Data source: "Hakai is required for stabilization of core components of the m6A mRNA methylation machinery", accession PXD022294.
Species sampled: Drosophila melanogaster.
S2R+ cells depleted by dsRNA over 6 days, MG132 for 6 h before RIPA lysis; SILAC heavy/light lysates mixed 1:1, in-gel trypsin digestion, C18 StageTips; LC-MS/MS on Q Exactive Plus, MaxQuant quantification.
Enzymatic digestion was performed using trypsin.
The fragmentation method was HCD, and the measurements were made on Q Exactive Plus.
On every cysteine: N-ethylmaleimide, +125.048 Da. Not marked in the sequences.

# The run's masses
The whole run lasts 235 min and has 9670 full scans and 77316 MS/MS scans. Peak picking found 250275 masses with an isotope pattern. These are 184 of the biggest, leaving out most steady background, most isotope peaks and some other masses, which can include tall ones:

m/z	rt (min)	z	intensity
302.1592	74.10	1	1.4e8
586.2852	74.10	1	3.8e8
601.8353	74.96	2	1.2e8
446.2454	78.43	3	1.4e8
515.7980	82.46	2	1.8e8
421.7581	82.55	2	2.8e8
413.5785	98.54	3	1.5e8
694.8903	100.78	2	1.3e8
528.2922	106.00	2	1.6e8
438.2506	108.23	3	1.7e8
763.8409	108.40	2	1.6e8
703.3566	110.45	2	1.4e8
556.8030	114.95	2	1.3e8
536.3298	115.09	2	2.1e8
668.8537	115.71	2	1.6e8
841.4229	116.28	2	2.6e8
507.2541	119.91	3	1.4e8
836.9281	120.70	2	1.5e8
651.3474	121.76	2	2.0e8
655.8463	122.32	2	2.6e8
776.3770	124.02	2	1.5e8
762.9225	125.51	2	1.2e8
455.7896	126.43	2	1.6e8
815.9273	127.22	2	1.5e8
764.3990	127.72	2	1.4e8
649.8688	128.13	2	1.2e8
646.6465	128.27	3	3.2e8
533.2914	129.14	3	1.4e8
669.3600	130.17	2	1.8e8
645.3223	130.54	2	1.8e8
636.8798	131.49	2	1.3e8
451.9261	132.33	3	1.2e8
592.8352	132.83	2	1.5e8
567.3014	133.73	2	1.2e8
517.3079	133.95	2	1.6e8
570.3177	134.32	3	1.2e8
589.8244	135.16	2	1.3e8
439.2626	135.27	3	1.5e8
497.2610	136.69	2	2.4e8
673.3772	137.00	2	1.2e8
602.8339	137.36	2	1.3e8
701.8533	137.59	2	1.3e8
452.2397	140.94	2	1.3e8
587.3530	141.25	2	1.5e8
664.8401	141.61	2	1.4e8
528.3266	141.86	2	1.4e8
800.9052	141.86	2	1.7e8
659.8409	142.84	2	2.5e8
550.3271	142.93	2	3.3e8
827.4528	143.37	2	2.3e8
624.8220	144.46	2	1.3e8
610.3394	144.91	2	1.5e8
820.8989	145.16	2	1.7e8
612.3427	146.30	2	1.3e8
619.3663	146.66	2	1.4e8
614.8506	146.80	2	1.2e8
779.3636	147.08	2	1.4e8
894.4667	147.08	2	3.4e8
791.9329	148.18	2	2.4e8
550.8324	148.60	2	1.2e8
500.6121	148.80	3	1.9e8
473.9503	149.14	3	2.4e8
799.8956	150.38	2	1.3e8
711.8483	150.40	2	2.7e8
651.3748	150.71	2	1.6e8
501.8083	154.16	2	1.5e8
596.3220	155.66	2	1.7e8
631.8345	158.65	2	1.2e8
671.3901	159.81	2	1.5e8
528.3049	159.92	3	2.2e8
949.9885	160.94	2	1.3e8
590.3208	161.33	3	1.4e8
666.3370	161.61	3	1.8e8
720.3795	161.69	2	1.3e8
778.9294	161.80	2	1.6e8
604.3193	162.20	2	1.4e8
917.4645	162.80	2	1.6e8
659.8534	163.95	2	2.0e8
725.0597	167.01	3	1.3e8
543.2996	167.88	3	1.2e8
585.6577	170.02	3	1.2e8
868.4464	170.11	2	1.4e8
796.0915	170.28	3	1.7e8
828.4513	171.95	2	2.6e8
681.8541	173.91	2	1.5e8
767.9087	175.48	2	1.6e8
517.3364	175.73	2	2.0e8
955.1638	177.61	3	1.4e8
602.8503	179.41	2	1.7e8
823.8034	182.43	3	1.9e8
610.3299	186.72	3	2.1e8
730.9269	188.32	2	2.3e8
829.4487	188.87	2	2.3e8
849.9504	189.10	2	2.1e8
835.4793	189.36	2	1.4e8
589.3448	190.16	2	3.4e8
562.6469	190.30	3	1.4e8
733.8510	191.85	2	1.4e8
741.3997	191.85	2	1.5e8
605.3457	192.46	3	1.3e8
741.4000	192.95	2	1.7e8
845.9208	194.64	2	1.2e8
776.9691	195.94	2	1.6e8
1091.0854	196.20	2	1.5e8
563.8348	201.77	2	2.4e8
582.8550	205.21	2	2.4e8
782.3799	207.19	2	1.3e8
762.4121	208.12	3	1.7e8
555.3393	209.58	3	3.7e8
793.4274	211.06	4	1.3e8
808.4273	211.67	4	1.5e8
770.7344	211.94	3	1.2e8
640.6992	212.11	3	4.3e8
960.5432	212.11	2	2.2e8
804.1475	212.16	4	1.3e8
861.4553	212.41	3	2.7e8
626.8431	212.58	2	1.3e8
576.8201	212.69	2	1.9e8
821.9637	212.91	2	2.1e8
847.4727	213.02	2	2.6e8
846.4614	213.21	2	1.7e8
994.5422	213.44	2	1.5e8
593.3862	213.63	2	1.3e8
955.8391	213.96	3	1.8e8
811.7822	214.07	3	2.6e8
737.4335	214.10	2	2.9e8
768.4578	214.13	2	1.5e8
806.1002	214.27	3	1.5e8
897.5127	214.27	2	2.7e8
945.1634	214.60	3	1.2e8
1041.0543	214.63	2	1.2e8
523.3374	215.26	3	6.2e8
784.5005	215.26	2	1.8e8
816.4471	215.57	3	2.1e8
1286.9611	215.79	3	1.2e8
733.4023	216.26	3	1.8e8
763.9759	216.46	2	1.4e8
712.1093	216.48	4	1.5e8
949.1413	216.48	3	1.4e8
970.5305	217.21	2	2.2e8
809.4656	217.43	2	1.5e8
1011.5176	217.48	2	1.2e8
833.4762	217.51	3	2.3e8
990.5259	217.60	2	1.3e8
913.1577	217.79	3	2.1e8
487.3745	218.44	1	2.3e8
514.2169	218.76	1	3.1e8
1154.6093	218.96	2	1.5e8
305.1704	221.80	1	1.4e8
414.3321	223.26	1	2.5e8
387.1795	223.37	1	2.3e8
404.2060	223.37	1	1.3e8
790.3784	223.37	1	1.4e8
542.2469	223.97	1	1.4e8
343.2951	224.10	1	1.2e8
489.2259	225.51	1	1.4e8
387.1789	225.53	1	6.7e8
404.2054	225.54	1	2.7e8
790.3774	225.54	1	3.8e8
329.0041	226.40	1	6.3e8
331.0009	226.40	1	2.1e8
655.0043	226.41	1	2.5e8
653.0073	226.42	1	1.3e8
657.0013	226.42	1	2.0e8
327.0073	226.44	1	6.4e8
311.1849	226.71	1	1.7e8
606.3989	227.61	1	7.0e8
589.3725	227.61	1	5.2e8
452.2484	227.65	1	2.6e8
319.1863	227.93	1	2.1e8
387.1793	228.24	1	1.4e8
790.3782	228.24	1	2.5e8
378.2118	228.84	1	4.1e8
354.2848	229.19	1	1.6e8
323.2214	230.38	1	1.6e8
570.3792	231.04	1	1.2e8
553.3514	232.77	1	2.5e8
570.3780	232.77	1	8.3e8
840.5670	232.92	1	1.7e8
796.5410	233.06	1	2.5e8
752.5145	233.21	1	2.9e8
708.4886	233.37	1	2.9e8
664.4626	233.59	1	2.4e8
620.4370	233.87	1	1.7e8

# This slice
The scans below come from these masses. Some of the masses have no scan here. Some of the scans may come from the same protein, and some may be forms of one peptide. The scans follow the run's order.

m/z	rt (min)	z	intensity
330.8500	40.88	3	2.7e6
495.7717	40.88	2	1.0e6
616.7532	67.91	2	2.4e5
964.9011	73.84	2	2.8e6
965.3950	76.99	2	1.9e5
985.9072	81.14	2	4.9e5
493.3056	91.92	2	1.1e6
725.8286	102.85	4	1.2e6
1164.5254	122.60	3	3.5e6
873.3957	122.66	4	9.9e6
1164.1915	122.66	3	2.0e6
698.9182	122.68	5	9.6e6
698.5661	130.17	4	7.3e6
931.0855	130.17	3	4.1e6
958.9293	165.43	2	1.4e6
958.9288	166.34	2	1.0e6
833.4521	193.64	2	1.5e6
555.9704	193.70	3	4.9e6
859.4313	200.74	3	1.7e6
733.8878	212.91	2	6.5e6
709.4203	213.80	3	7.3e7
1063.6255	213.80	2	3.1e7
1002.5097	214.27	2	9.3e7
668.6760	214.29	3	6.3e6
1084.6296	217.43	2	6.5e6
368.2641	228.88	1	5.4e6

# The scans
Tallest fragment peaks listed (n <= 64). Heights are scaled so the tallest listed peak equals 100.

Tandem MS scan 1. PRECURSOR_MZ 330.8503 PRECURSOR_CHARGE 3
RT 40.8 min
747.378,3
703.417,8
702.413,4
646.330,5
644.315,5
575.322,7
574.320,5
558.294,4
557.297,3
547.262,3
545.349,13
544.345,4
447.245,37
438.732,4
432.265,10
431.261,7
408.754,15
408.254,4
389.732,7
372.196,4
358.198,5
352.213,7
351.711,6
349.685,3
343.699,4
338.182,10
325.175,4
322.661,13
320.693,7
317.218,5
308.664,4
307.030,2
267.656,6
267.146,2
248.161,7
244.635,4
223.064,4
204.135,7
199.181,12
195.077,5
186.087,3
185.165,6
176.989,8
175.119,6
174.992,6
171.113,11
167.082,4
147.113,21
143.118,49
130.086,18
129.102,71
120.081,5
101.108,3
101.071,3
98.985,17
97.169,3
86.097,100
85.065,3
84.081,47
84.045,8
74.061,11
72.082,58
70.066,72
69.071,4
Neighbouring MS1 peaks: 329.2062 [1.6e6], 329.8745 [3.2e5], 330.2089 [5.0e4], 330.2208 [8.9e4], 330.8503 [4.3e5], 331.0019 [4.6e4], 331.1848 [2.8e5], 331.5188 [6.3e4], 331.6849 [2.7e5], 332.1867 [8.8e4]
Labelled peaks:
y1	147.113
y1^2	74.061
y2	248.161
y6^2	389.732
y7^2	447.245
b5	644.315
b5^2	322.661
b6^2	372.196
y1-18	129.102
y1-17	130.086
y7-17^2	438.732
b2-18	195.077
precursor-17^3	325.175
int DRFQ	547.262
imm(P)	70.066
imm(V)	72.082
imm(Q-17)	84.045
imm(K-17)	84.081
imm(Q)	101.071
imm(K)	101.108
imm(F)	120.081
Suggested sequence: PDRFQVTK
Certainty: 99%
Protein: Kazachoc, isoform D (kcc, Q8MLQ5)

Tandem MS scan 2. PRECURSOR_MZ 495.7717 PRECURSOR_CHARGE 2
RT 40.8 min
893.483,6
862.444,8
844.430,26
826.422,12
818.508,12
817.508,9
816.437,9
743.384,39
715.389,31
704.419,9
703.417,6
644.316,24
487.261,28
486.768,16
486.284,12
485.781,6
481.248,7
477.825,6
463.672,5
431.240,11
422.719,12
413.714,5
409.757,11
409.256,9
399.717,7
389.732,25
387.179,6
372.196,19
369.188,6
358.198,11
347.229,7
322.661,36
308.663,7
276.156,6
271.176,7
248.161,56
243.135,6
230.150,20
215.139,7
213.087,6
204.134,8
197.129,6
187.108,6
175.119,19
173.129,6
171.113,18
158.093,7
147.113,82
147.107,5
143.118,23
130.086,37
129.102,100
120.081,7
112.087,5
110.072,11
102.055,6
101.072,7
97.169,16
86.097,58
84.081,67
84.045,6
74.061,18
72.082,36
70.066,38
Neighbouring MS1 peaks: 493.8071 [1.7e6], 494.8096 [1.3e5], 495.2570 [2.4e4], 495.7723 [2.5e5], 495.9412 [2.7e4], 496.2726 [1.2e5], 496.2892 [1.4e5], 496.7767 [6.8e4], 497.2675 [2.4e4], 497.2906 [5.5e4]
The same neutral mass as scan 1, in a different charge state and at about the same time. Shared peaks include scan 1's b5, b5^2, b6^2, y1, y2 and y6^2.
Labelled peaks:
y1	147.113
y2	248.161
y3	347.229
y6^2	389.732
y7	893.483
b2	213.087
b3	369.188
b5	644.316
b5^2	322.661
b6	743.384
b6^2	372.196
b7	844.430
b7^2	422.719
y1-18	129.102
y1-17	130.086
y2-18	230.150
b7-18	826.422
b7-18^2	413.714
a6	715.389
a7	816.437
precursor-18^2	486.768
precursor-17^2	487.261
imm(P)	70.066
imm(V)	72.082
imm(T)	74.061
imm(Q-17)	84.045
imm(K-17)	84.081
imm(Q)	101.072
imm(R-17)	112.087
imm(F)	120.081
Suggested sequence: PDRFQVTK
Certainty: 99%
Protein: Kazachoc, isoform D (kcc, Q8MLQ5)

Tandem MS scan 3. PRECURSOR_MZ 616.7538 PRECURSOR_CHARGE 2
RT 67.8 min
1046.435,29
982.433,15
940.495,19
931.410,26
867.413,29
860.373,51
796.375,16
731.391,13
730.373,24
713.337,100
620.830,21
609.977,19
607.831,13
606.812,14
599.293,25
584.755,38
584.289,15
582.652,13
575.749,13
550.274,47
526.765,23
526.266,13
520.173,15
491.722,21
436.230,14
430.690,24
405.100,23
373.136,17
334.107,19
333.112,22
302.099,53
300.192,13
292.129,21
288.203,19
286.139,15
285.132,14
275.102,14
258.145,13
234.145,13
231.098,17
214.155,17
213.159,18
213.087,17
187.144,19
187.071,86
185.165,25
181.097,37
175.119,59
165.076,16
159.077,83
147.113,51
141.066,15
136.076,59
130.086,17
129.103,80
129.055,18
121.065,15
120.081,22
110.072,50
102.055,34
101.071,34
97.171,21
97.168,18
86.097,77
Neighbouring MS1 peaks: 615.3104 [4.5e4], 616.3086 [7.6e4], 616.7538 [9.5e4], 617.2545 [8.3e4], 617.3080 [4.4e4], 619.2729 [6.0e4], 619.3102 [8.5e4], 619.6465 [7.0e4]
Labelled peaks:
y1	175.119
y3	436.230
y4	550.274
y5	713.337
y6	860.373
y6^2	430.690
y7	931.410
y8	1046.435
b2	187.071
b3	302.099
b4	373.136
b5	520.173
y6-64	796.375
y7-64	867.413
y8-64	982.433
a2	159.077
precursor-64^2	584.755
int DAM[Oxidation]	334.107
imm(F)	120.081
imm(Y)	136.076
Suggested sequence: DADAM[Oxidation]YNNFR
Certainty: 99%
Protein: Kazachoc, isoform D (kcc, Q8MLQ5)

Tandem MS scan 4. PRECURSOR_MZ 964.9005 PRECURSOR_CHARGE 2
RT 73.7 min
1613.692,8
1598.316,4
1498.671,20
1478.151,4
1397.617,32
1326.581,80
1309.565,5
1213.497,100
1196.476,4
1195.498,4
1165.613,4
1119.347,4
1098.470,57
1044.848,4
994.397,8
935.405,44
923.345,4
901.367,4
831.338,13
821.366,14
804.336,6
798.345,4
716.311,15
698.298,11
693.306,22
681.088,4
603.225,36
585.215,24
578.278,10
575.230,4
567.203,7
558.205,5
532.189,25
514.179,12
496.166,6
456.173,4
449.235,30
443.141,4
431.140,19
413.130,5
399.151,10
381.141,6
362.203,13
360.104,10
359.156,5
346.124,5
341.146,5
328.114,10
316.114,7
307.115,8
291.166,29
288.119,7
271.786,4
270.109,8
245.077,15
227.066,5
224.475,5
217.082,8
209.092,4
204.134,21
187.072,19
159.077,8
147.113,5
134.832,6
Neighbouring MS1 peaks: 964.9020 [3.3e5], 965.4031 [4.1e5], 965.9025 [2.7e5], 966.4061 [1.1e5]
Labelled peaks:
y1	147.113
y2	204.134
y3	291.166
y4	362.203
y5	449.235
y6	578.278
y7	693.306
y8	821.366
y9	935.405
y10	1098.470
y11	1213.497
y12	1326.581
y13	1397.617
y14	1498.671
y15	1613.692
b2	187.072
b3	316.114
b4	431.140
b5	532.189
b6	603.225
b7	716.311
b8	831.338
b9	994.397
y8-17	804.336
y11-17	1196.476
y12-17	1309.565
y15-18^2	798.345
b4-18	413.130
b5-18	514.179
b6-18	585.215
b7-18	698.298
a2	159.077
a3	288.119
a6	575.230
int DT	217.082
int DE-18	227.066
int DE	245.077
int EDT-18	328.114
int EDT	346.124
int DED	360.104
Suggested sequence: ADEDTALDYNQDESASGK
Certainty: 99%
Protein: Kazachoc, isoform D (kcc, Q8MLQ5)

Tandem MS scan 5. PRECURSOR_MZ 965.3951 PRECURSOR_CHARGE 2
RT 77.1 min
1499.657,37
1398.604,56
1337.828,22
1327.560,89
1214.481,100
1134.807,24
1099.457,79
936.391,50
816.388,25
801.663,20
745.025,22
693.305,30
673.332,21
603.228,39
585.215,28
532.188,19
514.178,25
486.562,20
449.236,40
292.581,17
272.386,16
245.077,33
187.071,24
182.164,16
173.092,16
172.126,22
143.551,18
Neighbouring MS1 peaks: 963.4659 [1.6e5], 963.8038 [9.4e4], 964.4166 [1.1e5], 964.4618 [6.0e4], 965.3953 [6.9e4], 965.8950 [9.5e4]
Against scan 4, this peptide measures about 0.99 Da heavier. Shared peaks include scan 4's b2, b5, b6, y5 and y7. Shifted by that mass: that scan's y9 to 936.391, y10 to 1099.457, y11 to 1214.481, y12 to 1327.560, y13 to 1398.604.
Labelled peaks:
y5	449.236
y7	693.305
y9	936.391
y10	1099.457
y11	1214.481
y12	1327.560
y13	1398.604
y14	1499.657
b2	187.071
b5	532.188
b6	603.228
b5-18	514.178
b6-18	585.215
int TA	173.092
int DE	245.077
Suggested sequence: ADEDTALDYNQ[Deamidated]DESASGK
Certainty: 55%
Other possibilities: ADEDTALDYN[Deamidated]QDESASGK, probability 45%
Too few site-determining ions to place the modification firmly.
Protein: Kazachoc, isoform D (kcc, Q8MLQ5)

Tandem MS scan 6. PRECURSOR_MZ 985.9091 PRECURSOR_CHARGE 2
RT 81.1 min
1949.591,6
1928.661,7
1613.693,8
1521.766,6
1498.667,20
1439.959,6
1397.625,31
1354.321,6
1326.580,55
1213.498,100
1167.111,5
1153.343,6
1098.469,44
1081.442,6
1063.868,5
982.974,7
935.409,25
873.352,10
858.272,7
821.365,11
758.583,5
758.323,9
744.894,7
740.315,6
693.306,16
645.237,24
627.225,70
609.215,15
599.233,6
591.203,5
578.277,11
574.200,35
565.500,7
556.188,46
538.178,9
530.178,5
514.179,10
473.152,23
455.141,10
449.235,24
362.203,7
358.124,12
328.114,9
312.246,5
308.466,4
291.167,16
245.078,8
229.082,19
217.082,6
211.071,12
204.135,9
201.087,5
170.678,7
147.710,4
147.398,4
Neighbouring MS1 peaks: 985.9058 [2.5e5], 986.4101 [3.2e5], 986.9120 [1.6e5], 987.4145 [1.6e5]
Relative to scan 4, this peptide measures about 42.02 Da heavier. Recurring here: scan 4's y8, y9, y10, y11, y12, y13, y14 and y15. Shifted by that mass: that scan's b2 to 229.082, b3 to 358.124, b4 to 473.152, b5 to 574.200, b6 to 645.237.
Labelled peaks:
y2	204.135
y3	291.167
y4	362.203
y5	449.235
y6	578.277
y7	693.306
y8	821.365
y9	935.409
y10	1098.469
y11	1213.498
y12	1326.580
y13	1397.625
y14	1498.667
y15	1613.693
b2	229.082
b3	358.124
b4	473.152
b5	574.200
b6	645.237
b7	758.323
b8	873.352
y10-17	1081.442
b2-18	211.071
b4-18	455.141
b5-18	556.188
b6-18	627.225
b7-18	740.315
a2	201.087
int DT	217.082
int DE	245.078
Suggested sequence: [Acetyl]-ADEDTALDYNQDESASGK
Certainty: 85%
Protein: Kazachoc, isoform D (kcc, Q8MLQ5)

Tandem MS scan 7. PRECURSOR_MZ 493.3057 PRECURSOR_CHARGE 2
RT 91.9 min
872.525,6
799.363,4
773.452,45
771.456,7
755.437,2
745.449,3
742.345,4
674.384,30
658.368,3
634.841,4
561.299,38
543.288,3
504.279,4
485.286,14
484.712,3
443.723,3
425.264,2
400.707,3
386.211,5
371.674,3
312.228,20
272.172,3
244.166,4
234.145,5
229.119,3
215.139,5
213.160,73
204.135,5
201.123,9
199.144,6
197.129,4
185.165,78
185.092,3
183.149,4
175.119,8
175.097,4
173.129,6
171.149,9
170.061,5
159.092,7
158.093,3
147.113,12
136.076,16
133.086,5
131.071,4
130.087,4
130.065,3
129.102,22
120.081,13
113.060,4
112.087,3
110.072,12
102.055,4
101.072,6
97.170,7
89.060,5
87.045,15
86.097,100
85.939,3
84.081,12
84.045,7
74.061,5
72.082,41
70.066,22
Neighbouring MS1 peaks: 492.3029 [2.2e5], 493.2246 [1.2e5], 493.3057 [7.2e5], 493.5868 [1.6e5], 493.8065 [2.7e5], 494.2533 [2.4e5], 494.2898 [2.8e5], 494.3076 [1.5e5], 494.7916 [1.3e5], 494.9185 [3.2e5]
Labelled peaks:
y1	147.113
y2	204.135
y6	504.279
y7	561.299
y8	674.384
y9	773.452
y10	872.525
b2	213.160
b3	312.228
y1-18	129.102
y1-17	130.087
y7-18	543.288
y9-18	755.437
a2	185.165
int VV-28	171.149
int VV	199.144
imm(V)	72.082
imm(K-17)	84.081
imm(L/I)	86.097
Suggested sequence: IVVLGSGGVGK
Certainty: 99%
Protein: Ras-related protein Rap1 (Rap1, P08645)

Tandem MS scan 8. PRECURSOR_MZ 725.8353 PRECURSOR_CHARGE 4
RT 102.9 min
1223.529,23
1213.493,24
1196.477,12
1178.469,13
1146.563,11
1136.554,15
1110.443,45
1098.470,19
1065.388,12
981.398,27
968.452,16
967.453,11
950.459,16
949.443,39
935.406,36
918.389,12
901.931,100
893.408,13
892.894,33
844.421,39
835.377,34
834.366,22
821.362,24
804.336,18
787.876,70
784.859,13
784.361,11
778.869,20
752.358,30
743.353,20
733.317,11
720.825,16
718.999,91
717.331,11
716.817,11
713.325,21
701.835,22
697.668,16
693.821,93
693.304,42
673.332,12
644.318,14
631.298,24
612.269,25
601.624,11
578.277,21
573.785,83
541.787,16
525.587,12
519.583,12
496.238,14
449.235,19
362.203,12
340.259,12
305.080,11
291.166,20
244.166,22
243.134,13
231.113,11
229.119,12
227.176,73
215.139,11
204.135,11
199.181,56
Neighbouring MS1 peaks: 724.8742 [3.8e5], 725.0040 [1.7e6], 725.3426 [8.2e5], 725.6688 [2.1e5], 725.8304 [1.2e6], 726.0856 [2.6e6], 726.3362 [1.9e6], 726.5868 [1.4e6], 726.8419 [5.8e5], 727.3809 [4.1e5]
Against scan 4, the neutral mass is about 971.53 Da heavier. The peaks in common include that scan's y4, y5, y6, y7, y8, y9, y10 and y11.
Labelled peaks:
y2	204.135
y3	291.166
y4	362.203
y5	449.235
y6	578.277
y7	693.304
y8	821.362
y9	935.406
y10	1098.470
y11	1213.493
b5	644.318
b12^2	701.835
b13^2	752.358
b14^2	787.876
b14^3	525.587
b16^2	901.931
b16^3	601.624
y8-17	804.336
y11-17	1196.477
b13-18^2	743.353
b14-18^2	778.869
Suggested sequence: PDRFQVTKADEDTALDYNQDESASGK
Certainty: 99%
Protein: Kazachoc, isoform D (kcc, Q8MLQ5)

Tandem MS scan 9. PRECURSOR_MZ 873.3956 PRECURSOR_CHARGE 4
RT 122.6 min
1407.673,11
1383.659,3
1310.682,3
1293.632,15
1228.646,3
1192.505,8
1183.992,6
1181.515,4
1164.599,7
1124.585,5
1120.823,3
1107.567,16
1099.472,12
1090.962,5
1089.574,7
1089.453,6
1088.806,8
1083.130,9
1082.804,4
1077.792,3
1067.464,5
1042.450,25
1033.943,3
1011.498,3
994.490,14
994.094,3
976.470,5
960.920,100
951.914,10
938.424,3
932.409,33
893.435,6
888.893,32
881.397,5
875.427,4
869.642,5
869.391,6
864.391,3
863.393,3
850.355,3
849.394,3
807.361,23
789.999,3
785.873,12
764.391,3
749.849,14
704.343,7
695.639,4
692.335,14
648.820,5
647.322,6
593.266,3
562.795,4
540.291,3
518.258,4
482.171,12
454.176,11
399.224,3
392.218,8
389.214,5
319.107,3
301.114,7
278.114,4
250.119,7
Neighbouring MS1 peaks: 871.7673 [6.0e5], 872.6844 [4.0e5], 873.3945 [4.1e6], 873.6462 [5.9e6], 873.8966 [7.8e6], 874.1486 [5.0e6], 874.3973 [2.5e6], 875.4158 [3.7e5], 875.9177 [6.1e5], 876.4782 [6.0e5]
Labelled peaks:
y3	389.214
y4	518.258
y8	1011.498
y9	1124.585
y9^2	562.795
y11^2	648.820
y12	1383.659
y12^2	692.335
y13^2	749.849
y14^2	807.361
y15^2	888.893
y16^2	932.409
y17^2	960.920
y18^2	1042.450
y19^2	1099.472
y21^2	1192.505
y29^3	1088.806
b4	399.224
b7	764.391
b8	893.435
b9	994.490
b10	1107.567
b11	1164.599
b12	1293.632
b12^2	647.322
b13	1407.673
b13^2	704.343
b14^2	785.873
b22^2	1183.992
y17-18^2	951.914
y18-17^2	1033.943
y19-17^2	1090.962
b8-18	875.427
b9-18	976.470
b16-17^2	849.394
b20-17^2	1089.453
int NY-28	250.119
int NY	278.114
int GEN	301.114
Suggested sequence: LLGDIHDETLGENYGSYDDSGDIHRAEENQK
Certainty: 99%
Protein: Kazachoc, isoform D (kcc, Q8MLQ5)

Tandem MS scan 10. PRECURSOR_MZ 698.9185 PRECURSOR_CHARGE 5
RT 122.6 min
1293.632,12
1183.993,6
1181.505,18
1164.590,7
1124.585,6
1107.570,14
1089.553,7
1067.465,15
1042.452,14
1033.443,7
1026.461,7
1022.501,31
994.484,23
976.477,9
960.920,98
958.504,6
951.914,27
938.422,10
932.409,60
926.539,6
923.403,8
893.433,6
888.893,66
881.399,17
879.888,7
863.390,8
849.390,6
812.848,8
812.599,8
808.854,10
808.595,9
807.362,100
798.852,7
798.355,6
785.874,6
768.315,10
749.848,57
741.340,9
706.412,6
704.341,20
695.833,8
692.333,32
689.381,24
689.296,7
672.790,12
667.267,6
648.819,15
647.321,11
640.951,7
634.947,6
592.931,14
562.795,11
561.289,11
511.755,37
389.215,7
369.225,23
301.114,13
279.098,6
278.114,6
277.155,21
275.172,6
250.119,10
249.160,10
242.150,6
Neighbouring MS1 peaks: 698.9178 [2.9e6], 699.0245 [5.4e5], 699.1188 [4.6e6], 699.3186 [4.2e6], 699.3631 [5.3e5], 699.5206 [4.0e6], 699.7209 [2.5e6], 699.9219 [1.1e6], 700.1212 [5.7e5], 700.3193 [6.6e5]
The same neutral mass as scan 9, at another charge and at about the same time. The peaks in common include scan 9's y11^2, y12^2, y13^2, y14^2, y15^2, y16^2, y17^2 and y18^2.
Labelled peaks:
y2	275.172
y3	389.215
y9	1124.585
y9^2	562.795
y11^2	648.819
y12^2	692.333
y13^2	749.848
y14^2	807.362
y15^2	888.893
y15^3	592.931
y16^2	932.409
y17^2	960.920
y17^3	640.951
y18^2	1042.452
b8	893.433
b9	994.484
b10	1107.570
b11	1164.590
b12	1293.632
b12^2	647.321
b13^2	704.341
b14^2	785.874
b22^2	1183.993
y13-17^2	741.340
y14-18^2	798.355
y14-17^2	798.852
y15-18^2	879.888
y16-18^2	923.403
y17-18^2	951.914
y18-18^2	1033.443
b9-18	976.477
b10-18	1089.553
b13-17^2	695.833
b16-17^2	849.390
int NY-28	250.119
int NY	278.114
int YD	279.098
int GEN	301.114
Suggested sequence: LLGDIHDETLGENYGSYDDSGDIHRAEENQK
Certainty: 99%
Protein: Kazachoc, isoform D (kcc, Q8MLQ5)

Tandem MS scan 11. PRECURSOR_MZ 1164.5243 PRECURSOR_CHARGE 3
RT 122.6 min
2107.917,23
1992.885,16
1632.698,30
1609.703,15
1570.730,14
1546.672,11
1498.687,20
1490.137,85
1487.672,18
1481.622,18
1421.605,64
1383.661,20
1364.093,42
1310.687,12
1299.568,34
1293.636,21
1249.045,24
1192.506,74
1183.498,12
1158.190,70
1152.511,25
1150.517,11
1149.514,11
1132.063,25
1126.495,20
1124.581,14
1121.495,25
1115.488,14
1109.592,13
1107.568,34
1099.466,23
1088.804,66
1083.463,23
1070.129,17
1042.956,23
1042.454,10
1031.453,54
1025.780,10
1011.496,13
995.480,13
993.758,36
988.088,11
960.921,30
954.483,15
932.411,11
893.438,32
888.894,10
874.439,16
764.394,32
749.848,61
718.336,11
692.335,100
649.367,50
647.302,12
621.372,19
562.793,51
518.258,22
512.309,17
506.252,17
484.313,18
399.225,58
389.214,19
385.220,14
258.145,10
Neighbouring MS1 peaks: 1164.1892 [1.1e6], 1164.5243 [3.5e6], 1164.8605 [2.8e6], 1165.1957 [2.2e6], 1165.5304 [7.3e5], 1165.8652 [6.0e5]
Labelled peaks:
y3	389.214
y4	518.258
y5	647.302
y6	718.336
y7	874.439
y8	1011.496
y8^2	506.252
y9	1124.581
y9^2	562.793
y12	1383.661
y12^2	692.335
y13	1498.687
y13^2	749.848
y15^2	888.894
y16^2	932.411
y17^2	960.921
y18^2	1042.454
y19^2	1099.466
y21^2	1192.506
y22^2	1249.045
y23^2	1299.568
y24^2	1364.093
y25^2	1421.605
y26^2	1490.137
y27^2	1546.672
y29^2	1632.698
y29^3	1088.804
b4	399.225
b5	512.309
b6	649.367
b7	764.394
b8	893.438
b10	1107.568
b12	1293.636
b14	1570.730
b18	1992.885
b19	2107.917
b21^2	1126.495
y2-17	258.145
y21-18^2	1183.498
y26-17^2	1481.622
a5	484.313
a6	621.372
precursor-18^3	1158.190
y18^2 iso1	1042.956
Suggested sequence: LLGDIHDETLGENYGSYDDSGDIHRAEENQK via the M+1 peak
Certainty: 99%
Protein: Kazachoc, isoform D (kcc, Q8MLQ5)

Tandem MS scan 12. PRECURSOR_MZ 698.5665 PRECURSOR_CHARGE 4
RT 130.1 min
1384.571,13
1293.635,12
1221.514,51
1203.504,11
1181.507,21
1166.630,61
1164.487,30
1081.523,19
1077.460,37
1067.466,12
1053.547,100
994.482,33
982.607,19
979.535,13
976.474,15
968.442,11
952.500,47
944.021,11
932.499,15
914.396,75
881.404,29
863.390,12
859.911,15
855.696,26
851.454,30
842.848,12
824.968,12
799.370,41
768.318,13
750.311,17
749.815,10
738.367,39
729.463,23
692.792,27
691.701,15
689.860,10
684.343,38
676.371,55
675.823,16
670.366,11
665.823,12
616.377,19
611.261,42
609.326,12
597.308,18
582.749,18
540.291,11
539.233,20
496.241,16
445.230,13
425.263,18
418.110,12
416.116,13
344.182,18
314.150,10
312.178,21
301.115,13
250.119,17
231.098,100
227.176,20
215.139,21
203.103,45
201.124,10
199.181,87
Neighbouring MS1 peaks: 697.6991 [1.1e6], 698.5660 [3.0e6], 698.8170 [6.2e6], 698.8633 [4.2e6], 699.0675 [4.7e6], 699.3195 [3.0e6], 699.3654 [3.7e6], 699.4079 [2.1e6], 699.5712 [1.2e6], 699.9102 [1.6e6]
Relative to scan 9, this peptide measures about 699.32 Da lighter. The peaks in common include scan 9's b9 and b12. Moved by the same mass, divided by the ion's charge: scan 9's y8 to 312.178 (y2 here), y9 to 425.263 (y3 here), y12 to 684.343 (y6 here), y15^2 to 539.233 (y9^2 here), y16^2 to 582.749 (y10^2 here).
Labelled peaks:
y2	312.178
y3	425.263
y4	540.291
y5	597.308
y6	684.343
y7	799.370
y8	914.396
y9	1077.460
y9^2	539.233
y10	1164.487
y10^2	582.749
y11	1221.514
y11^2	611.261
y12	1384.571
y12^2	692.792
y13^2	749.815
y15^2	842.848
y23^3	855.696
b2	227.176
b9	994.482
b12	1293.635
y11-18	1203.504
b9-18	976.474
a2	199.181
int TL	215.139
int GEN	301.115
y13^2 iso1	750.311
Suggested sequence: LLGDIHDETLGENYGSYDDSGDIHR
Certainty: 99%
Protein: Kazachoc, isoform D (kcc, Q8MLQ5)
Probable second peptide in the scan: TEITTIELYEGK [z=2] - b2 231.098, b3 344.182, b4 445.230, y4 496.241, y5 609.326, y6 738.367, y7 851.454, y8 952.500, y9 1053.547, y10 1166.630

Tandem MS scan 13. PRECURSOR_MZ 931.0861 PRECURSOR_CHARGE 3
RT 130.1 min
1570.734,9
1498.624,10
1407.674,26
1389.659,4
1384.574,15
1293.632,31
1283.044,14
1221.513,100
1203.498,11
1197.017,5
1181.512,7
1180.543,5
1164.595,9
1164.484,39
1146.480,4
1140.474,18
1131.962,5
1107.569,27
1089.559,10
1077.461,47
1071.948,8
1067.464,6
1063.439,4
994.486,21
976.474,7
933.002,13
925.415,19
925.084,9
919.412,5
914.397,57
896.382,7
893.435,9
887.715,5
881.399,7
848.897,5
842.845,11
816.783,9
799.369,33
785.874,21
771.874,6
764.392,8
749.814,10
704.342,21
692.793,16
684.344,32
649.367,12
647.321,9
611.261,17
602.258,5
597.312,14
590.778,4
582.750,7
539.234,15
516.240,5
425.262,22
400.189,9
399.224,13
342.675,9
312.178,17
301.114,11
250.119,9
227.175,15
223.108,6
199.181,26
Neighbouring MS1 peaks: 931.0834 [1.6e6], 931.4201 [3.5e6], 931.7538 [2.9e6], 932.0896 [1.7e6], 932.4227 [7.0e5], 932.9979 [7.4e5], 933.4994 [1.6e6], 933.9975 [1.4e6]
Same neutral mass as scan 12, in a different charge state and at about the same time. The peaks in common include scan 12's y10, y10^2, y11, y11^2, y12, y12^2, y13^2 and y15^2.
Labelled peaks:
y2	312.178
y3	425.262
y5	597.312
y6	684.344
y6^2	342.675
y7	799.369
y7^2	400.189
y8	914.397
y9	1077.461
y9^2	539.234
y10	1164.484
y10^2	582.750
y11	1221.513
y11^2	611.261
y12	1384.574
y12^2	692.793
y13	1498.624
y13^2	749.814
y15^2	842.845
y19^2	1071.948
y20^2	1140.474
y21^2	1197.017
y23^2	1283.044
b2	227.175
b4	399.224
b6	649.367
b7	764.392
b8	893.435
b9	994.486
b10	1107.569
b11	1164.595
b12	1293.632
b12^2	647.321
b13	1407.674
b13^2	704.342
b14	1570.734
b14^2	785.874
y8-18	896.382
y10-18	1146.480
y11-18	1203.498
y11-18^2	602.258
y19-17^2	1063.439
y20-17^2	1131.962
b9-18	976.474
b10-18	1089.559
b13-18	1389.659
b16-18^2	848.897
a2	199.181
precursor-18^3	925.084
precursor-17^3	925.415
int GEN	301.114
Suggested sequence: LLGDIHDETLGENYGSYDDSGDIHR
Certainty: 99%
Protein: Kazachoc, isoform D (kcc, Q8MLQ5)

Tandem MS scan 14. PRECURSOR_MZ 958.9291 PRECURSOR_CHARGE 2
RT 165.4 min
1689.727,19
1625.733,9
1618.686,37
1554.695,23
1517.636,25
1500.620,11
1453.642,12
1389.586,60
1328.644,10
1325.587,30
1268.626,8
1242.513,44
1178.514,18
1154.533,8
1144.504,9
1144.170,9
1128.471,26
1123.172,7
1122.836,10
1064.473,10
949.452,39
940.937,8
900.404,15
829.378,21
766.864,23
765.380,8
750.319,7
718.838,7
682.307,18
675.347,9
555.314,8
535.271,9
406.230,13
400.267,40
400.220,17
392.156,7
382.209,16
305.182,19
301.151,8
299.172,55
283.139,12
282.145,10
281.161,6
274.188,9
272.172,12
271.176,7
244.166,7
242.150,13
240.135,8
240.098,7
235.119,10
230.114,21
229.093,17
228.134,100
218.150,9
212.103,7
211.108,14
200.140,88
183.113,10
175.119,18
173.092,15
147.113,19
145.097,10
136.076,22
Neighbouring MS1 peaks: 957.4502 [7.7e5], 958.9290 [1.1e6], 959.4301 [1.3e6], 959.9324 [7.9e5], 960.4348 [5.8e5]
Labelled peaks:
y1	147.113
y2	218.150
y3	305.182
y4	406.230
y5	535.271
y6	682.307
y7	829.378
y9	1128.471
y10	1242.513
y11	1389.586
y12	1517.636
y13	1618.686
y14	1689.727
b2	228.134
b3	299.172
b4	400.220
b6	675.347
y7-64	765.380
y9-64	1064.473
y10-64	1178.514
y11-64	1325.587
y12-64	1453.642
y12-17	1500.620
y12-18^2	750.319
y13-64	1554.695
y14-64	1625.733
b2-17	211.108
b3-18	281.161
b3-17	282.145
b4-18	382.209
a2	200.140
a3	271.176
int AT-28	145.097
int AT	173.092
int TQ-18	212.103
int TQ	230.114
int ATQ-18	283.139
int ATQ	301.151
Suggested sequence: NLATQFNCAFM[Oxidation]ETSAK
Certainty: 99%
Protein: Ras-related protein Rap1 (Rap1, P08645)

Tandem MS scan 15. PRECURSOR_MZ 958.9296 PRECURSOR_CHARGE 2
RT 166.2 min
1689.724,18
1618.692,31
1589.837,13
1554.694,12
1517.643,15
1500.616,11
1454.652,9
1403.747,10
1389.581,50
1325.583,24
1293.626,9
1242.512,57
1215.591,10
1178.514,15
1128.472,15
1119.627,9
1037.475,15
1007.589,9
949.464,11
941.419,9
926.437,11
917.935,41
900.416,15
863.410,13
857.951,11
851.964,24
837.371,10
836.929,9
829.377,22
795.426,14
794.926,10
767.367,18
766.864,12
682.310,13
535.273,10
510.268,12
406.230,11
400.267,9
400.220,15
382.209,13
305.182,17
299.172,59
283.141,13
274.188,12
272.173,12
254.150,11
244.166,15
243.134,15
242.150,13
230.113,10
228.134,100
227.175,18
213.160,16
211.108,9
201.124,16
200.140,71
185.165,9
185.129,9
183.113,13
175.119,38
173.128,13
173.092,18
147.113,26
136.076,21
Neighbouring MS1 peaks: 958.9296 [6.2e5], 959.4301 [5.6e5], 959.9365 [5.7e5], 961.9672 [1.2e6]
The same precursor as scan 14. Shared peaks include scan 14's y6, y7, y9, y10, y11, y12, y13 and y14.
Labelled peaks:
y1	147.113
y3	305.182
y4	406.230
y5	535.273
y6	682.310
y7	829.377
y8	900.416
y9	1128.472
y10	1242.512
y11	1389.581
y12	1517.643
y13	1618.692
y14	1689.724
b2	228.134
b3	299.172
b4	400.220
y2-17	201.124
y10-64	1178.514
y11-64	1325.583
y12-17	1500.616
y13-64	1554.694
b2-17	211.108
b4-18	382.209
b5-18	510.268
a2	200.140
int AT	173.092
int LA	185.129
int TQ	230.113
Suggested sequence: NLATQFNCAFM[Oxidation]ETSAK
Certainty: 99%
Protein: Ras-related protein Rap1 (Rap1, P08645)

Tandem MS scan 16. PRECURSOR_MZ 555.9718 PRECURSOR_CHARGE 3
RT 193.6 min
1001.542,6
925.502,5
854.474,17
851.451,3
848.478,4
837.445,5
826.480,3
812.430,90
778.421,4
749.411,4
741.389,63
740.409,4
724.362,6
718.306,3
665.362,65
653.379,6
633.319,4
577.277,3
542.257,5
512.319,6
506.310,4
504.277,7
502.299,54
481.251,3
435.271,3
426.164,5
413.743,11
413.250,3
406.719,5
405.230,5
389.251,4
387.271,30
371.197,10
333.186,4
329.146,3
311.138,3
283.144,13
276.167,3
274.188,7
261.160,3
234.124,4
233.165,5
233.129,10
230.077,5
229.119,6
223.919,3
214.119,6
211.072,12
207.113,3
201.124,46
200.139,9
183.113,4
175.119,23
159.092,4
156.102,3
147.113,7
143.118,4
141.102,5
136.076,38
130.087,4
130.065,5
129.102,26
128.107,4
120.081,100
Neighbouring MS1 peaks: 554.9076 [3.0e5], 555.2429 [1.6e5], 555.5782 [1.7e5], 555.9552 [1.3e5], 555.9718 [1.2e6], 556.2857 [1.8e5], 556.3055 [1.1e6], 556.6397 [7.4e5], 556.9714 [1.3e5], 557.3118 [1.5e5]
Labelled peaks:
y1	175.119
y2	274.188
y3	387.271
y4	502.299
y5	665.362
y5^2	333.186
y6	812.430
y6^2	406.719
b2	200.139
b4	413.250
b5	512.319
b7	741.389
b7^2	371.197
b8	854.474
b9	1001.542
b2-17	183.113
b3-18^2	141.102
b7-17	724.362
b8-17	837.445
a8	826.480
int DI-28	201.124
int VN	214.119
int DI	229.119
int ND	230.077
int IF-28	233.165
int IF	261.160
int FY-28	283.144
int FY	311.138
int VND	329.146
int FYD	426.164
imm(F)	120.081
imm(Y)	136.076
Suggested sequence: AKVNVNDIFYDLVR
Certainty: 99%
Protein: Ras-related protein Rap1 (Rap1, P08645)

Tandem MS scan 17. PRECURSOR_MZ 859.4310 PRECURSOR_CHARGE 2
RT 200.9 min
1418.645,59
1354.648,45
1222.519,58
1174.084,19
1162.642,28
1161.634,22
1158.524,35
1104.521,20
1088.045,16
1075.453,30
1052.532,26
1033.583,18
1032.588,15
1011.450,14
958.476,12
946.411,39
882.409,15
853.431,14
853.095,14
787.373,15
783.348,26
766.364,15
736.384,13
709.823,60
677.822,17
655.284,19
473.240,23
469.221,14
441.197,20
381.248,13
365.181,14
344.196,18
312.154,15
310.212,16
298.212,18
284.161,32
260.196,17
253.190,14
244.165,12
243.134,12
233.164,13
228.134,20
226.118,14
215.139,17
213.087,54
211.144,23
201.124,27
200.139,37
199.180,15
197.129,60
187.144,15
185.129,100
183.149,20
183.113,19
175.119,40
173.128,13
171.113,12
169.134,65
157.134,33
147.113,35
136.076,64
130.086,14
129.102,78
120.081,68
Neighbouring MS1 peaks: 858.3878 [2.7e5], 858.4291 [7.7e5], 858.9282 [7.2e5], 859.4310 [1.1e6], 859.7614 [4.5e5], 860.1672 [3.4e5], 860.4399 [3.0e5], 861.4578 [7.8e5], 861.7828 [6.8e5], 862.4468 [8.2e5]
Labelled peaks: no ion series assigned
Suggested sequence: no peptide assigned

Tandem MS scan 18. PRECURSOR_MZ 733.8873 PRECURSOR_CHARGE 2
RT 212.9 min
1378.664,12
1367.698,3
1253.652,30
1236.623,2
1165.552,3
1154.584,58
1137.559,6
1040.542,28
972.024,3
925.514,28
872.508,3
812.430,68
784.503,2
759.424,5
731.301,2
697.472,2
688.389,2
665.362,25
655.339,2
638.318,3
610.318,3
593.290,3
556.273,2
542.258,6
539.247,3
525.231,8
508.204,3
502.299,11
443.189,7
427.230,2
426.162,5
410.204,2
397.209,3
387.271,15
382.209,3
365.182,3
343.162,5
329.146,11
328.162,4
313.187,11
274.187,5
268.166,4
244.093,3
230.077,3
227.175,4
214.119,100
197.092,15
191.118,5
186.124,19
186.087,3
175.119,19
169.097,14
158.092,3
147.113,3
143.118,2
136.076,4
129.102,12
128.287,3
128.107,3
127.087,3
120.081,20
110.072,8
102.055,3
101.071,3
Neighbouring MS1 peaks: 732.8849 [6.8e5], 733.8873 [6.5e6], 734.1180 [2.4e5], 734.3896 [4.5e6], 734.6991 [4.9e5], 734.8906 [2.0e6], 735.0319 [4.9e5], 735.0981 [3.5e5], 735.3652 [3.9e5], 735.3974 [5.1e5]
Compared with scan 16, this peptide measures about 199.13 Da lighter. Shared peaks include that scan's y1, y2, y3, y4, y5 and y6. Moved by the same mass: scan 16's b4 to 214.119 (b2 here), b5 to 313.187 (b3 here), b7 to 542.258 (b5 here), b8 to 655.339 (b6 here).
Labelled peaks:
y1	175.119
y2	274.187
y3	387.271
y4	502.299
y5	665.362
y6	812.430
y7	925.514
y8	1040.542
y9	1154.584
y10	1253.652
y11	1367.698
b2	214.119
b3	313.187
b4	427.230
b5	542.258
b6	655.339
y1-17	158.092
y9-17	1137.559
y10-17	1236.623
b2-17	197.092
b4-17	410.204
b5-17	525.231
b6-17	638.318
a2	186.124
int ND	230.077
int NVN	328.162
int VND	329.146
int NDI	343.162
int NVND	443.189
int DIFY	539.247
imm(F)	120.081
imm(Y)	136.076
Suggested sequence: VNVNDIFYDLVR
Certainty: 99%
Protein: Ras-related protein Rap1 (Rap1, P08645)

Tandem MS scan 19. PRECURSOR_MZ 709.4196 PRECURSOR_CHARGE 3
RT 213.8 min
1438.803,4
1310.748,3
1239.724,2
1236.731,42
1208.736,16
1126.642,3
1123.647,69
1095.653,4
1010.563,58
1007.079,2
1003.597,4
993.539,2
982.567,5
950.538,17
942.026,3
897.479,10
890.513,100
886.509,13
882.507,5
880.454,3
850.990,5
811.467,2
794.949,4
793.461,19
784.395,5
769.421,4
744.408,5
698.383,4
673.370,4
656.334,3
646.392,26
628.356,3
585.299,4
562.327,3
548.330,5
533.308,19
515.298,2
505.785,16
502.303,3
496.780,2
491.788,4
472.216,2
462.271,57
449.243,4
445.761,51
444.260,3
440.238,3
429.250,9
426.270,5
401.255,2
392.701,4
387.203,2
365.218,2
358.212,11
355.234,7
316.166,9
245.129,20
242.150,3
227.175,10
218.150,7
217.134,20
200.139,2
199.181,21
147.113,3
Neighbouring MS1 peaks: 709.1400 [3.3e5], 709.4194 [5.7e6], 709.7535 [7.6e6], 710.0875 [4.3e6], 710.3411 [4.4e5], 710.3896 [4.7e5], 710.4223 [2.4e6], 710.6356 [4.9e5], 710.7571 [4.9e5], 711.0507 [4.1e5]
Labelled peaks:
y1	147.113
y2	218.150
y3	365.218
y4	462.271
y5	533.308
y6	646.392
y7	793.461
y8	890.513
y8^2	445.761
y9	1003.597
y9^2	502.303
y15^2	850.990
y16^2	886.509
y17^2	950.538
y18^2	1007.079
b2	227.175
b3	355.234
b4	426.270
b9	1010.563
b9^2	505.785
b10	1123.647
b10^2	562.327
b11	1236.731
y2-18	200.139
y4-18	444.260
y17-17^2	942.026
b9-17	993.539
b9-18^2	496.780
a2	199.181
a9	982.567
a10	1095.653
a11	1208.736
int PF-28	217.134
int LQ	242.150
int PF	245.129
int APF	316.166
int IPF	358.212
int APFA	387.203
int PFLA	429.250
int ARDE	472.216
int PFLAPF	673.370
Suggested sequence: LLQAIARDEIIPFLAPFAK
Certainty: 99%
Protein: Kazachoc, isoform D (kcc, Q8MLQ5)

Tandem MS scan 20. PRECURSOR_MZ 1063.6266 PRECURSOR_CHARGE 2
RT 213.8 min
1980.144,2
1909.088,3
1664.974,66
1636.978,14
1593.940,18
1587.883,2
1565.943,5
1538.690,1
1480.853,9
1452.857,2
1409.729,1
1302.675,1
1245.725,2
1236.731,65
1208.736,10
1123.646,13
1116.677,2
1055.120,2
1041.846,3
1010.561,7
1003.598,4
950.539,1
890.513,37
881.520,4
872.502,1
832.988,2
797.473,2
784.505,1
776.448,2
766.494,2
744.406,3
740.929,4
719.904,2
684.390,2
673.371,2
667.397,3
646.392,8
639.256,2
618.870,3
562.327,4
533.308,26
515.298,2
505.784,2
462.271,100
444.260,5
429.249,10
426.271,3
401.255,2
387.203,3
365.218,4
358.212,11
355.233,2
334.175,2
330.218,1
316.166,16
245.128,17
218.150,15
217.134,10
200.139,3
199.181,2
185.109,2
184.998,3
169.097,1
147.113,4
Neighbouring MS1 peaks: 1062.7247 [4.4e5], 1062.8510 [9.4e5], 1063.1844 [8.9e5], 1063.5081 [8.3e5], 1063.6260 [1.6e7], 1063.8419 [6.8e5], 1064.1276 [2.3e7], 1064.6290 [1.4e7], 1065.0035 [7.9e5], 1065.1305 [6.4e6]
The same neutral mass as scan 19, at another charge and at about the same time. Recurring here: scan 19's y2, y3, y4, y5, y6, y8, y9 and y17^2.
Labelled peaks:
y1	147.113
y2	218.150
y3	365.218
y4	462.271
y5	533.308
y6	646.392
y8	890.513
y9	1003.598
y10	1116.677
y11	1245.725
y14	1587.883
y17^2	950.539
b3	355.233
b4	426.271
b7	766.494
b8	881.520
b9	1010.561
b9^2	505.784
b10	1123.646
b10^2	562.327
b11	1236.731
b11^2	618.870
b12^2	667.397
b13	1480.853
b13^2	740.929
b14	1593.940
b14^2	797.473
b15	1664.974
b15^2	832.988
b17	1909.088
b18	1980.144
y2-18	200.139
y4-18	444.260
a2	199.181
a11	1208.736
a13	1452.857
a14	1565.943
a15	1636.978
int AP	169.097
int PF-28	217.134
int PF	245.128
int APF	316.166
int IPF	358.212
int APFA	387.203
int PFLA	429.249
int PFLAPF	673.371
Suggested sequence: LLQAIARDEIIPFLAPFAK
Certainty: 99%
Protein: Kazachoc, isoform D (kcc, Q8MLQ5)

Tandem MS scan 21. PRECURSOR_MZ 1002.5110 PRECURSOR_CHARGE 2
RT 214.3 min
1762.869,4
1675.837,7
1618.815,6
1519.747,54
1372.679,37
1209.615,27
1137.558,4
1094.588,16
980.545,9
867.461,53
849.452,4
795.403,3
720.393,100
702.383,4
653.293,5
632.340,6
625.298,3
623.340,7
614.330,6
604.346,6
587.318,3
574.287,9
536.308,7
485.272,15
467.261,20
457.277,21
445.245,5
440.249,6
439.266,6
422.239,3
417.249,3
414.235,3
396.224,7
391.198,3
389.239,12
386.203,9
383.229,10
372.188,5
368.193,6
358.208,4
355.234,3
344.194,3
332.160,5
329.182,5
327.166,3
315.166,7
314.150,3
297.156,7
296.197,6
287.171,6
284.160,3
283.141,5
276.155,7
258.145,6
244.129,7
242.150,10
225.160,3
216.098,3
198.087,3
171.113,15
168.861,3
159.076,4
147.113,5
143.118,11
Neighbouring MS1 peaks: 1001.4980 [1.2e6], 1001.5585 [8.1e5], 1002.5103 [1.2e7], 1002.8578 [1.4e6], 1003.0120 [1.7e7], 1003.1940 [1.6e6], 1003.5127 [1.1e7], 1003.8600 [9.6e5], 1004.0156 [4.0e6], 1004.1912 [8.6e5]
Labelled peaks:
y1	147.113
y2	276.155
y3	389.239
y4	536.308
y5	623.340
y6	720.393
y7	867.461
y8	980.545
y9	1094.588
y10	1209.615
y11	1372.679
y12	1519.747
y13	1618.815
y14	1675.837
y15	1762.869
b2	171.113
b3	242.150
b4	329.182
b5	386.203
b6	485.272
b7	632.340
b8	795.403
b11	1137.558
y2-18	258.145
y6-18	702.383
y7-18	849.452
b5-18	368.193
b6-18	467.261
b7-18	614.330
a2	143.118
a5	358.208
a6	457.277
a7	604.346
int AS	159.076
int ASG-18	198.087
int ASG	216.098
int SGV	244.129
int FPS-18	314.150
int ASGV	315.166
int FPS	332.160
int SGVF	391.198
int IFPS	445.245
int PSFLE	574.287
Suggested sequence: GLASGVFYDNIFPSFLEK
Certainty: 99%
Protein: Kazachoc, isoform D (kcc, Q8MLQ5)

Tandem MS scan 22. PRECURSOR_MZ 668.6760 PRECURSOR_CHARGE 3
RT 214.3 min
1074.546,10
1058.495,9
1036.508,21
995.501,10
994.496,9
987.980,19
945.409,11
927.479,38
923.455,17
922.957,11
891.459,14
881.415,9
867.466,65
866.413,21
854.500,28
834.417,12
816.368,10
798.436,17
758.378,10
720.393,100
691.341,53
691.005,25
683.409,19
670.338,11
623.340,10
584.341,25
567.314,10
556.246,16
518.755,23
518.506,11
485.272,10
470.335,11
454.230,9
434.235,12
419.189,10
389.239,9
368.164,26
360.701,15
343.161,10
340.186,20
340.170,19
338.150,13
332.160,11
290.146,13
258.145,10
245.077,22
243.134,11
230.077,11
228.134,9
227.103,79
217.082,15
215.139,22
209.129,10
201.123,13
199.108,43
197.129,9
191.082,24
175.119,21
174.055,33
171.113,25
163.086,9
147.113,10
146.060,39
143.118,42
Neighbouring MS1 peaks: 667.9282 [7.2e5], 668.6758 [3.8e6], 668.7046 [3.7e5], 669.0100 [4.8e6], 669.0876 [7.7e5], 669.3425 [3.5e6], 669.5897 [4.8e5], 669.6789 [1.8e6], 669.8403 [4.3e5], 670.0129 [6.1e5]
Same neutral mass as scan 21, at another charge and at about the same time. The peaks in common include that scan's b2, b6, y1, y3, y5, y6 and y7.
Labelled peaks:
y1	147.113
y3	389.239
y5	623.340
y6	720.393
y6^2	360.701
y7	867.466
y7^2	434.235
b2	171.113
b6	485.272
y2-18	258.145
a2	143.118
int FPS	332.160
int DNI	343.161
Suggested sequence: GLASGVFYDNIFPSFLEK
Certainty: 90%
Protein: Kazachoc, isoform D (kcc, Q8MLQ5)

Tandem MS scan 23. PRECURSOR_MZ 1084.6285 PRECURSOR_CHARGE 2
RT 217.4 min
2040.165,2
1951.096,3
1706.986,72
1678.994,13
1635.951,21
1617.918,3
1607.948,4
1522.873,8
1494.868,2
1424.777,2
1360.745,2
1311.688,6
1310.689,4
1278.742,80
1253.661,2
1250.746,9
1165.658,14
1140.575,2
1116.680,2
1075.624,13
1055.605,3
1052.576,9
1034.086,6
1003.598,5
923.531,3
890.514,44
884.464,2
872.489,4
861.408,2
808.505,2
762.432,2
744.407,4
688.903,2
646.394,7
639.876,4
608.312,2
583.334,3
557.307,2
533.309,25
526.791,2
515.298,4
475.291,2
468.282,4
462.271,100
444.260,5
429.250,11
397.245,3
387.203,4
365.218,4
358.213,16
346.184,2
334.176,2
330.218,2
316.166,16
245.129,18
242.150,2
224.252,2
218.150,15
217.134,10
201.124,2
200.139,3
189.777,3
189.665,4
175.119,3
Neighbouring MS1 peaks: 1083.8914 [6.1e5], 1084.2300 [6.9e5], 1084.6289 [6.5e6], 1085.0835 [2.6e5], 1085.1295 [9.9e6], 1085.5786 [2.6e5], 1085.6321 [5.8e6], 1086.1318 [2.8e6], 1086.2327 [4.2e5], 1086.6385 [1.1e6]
Relative to scan 20, the neutral mass is about 42.00 Da heavier. Shared peaks include that scan's y2, y3, y4, y5, y6, y8, y9 and y10. Moved by the same mass: that scan's b3 to 397.245, b4 to 468.282, b7 to 808.505, b8 to 923.531, b9 to 1052.576.
Labelled peaks:
y2	218.150
y3	365.218
y4	462.271
y5	533.309
y6	646.394
y8	890.514
y9	1003.598
y10	1116.680
y12	1360.745
b3	397.245
b4	468.282
b7	808.505
b8	923.531
b9	1052.576
b9^2	526.791
b10	1165.658
b10^2	583.334
b11	1278.742
b11^2	639.876
b13	1522.873
b14	1635.951
b15	1706.986
b17	1951.096
y2-18	200.139
y2-17	201.124
y4-18	444.260
a11	1250.746
a13	1494.868
a14	1607.948
a15	1678.994
precursor-18^2	1075.624
int PF-28	217.134
int LQ	242.150
int PF	245.129
int APF	316.166
int IPF	358.213
int APFA	387.203
int PFLA	429.250
Suggested sequence: [Acetyl]-LLQAIARDEIIPFLAPFAK
Certainty: 80%
Protein: Kazachoc, isoform D (kcc, Q8MLQ5), if the peptide is right

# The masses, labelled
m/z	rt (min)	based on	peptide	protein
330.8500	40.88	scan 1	PDRFQVTK	kcc
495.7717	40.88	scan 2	PDRFQVTK	kcc
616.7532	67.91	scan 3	DADAM[Oxidation]YNNFR	kcc
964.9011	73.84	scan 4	ADEDTALDYNQDESASGK	kcc
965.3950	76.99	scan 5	ADEDTALDYNQ[Deamidated]DESASGK (site uncertain)	kcc
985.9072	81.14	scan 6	[Acetyl]-ADEDTALDYNQDESASGK	kcc
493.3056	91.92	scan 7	IVVLGSGGVGK	Rap1
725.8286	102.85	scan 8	PDRFQVTKADEDTALDYNQDESASGK	kcc
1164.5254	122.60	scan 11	LLGDIHDETLGENYGSYDDSGDIHRAEENQK via the M+1 peak	kcc
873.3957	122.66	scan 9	LLGDIHDETLGENYGSYDDSGDIHRAEENQK	kcc
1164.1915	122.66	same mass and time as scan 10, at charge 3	LLGDIHDETLGENYGSYDDSGDIHRAEENQK	kcc
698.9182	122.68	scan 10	LLGDIHDETLGENYGSYDDSGDIHRAEENQK	kcc
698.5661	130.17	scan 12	LLGDIHDETLGENYGSYDDSGDIHR	kcc
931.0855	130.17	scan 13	LLGDIHDETLGENYGSYDDSGDIHR	kcc
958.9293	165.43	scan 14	NLATQFNCAFM[Oxidation]ETSAK	Rap1
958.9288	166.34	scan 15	NLATQFNCAFM[Oxidation]ETSAK	Rap1
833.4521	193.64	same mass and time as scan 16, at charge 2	AKVNVNDIFYDLVR	Rap1
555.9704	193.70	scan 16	AKVNVNDIFYDLVR	Rap1
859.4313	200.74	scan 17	unlabelled	-
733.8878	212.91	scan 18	VNVNDIFYDLVR	Rap1
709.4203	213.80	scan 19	LLQAIARDEIIPFLAPFAK	kcc
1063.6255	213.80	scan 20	LLQAIARDEIIPFLAPFAK	kcc
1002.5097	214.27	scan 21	GLASGVFYDNIFPSFLEK	kcc
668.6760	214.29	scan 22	GLASGVFYDNIFPSFLEK	kcc
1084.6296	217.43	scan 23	[Acetyl]-LLQAIARDEIIPFLAPFAK (uncertain)	kcc, if the peptide is right
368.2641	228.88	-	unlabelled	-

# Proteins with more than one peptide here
- Scans 1, 2, 3, 4, 5, 6, 8, 9, 10, 11, 12, 13, 19, 20, 21 and 22: 8 peptides of Kazachoc, isoform D (kcc, Q8MLQ5). These scans cover residues 2-58, 232-241, 346-363 and 504-522 of its 1074 residues. Scan 23 may belong here too.
- Scans 7, 14, 15, 16 and 18: 4 peptides of Ras-related protein Rap1 (Rap1, P08645). These scans cover residues 6-16 and 133-162 of its 184 residues.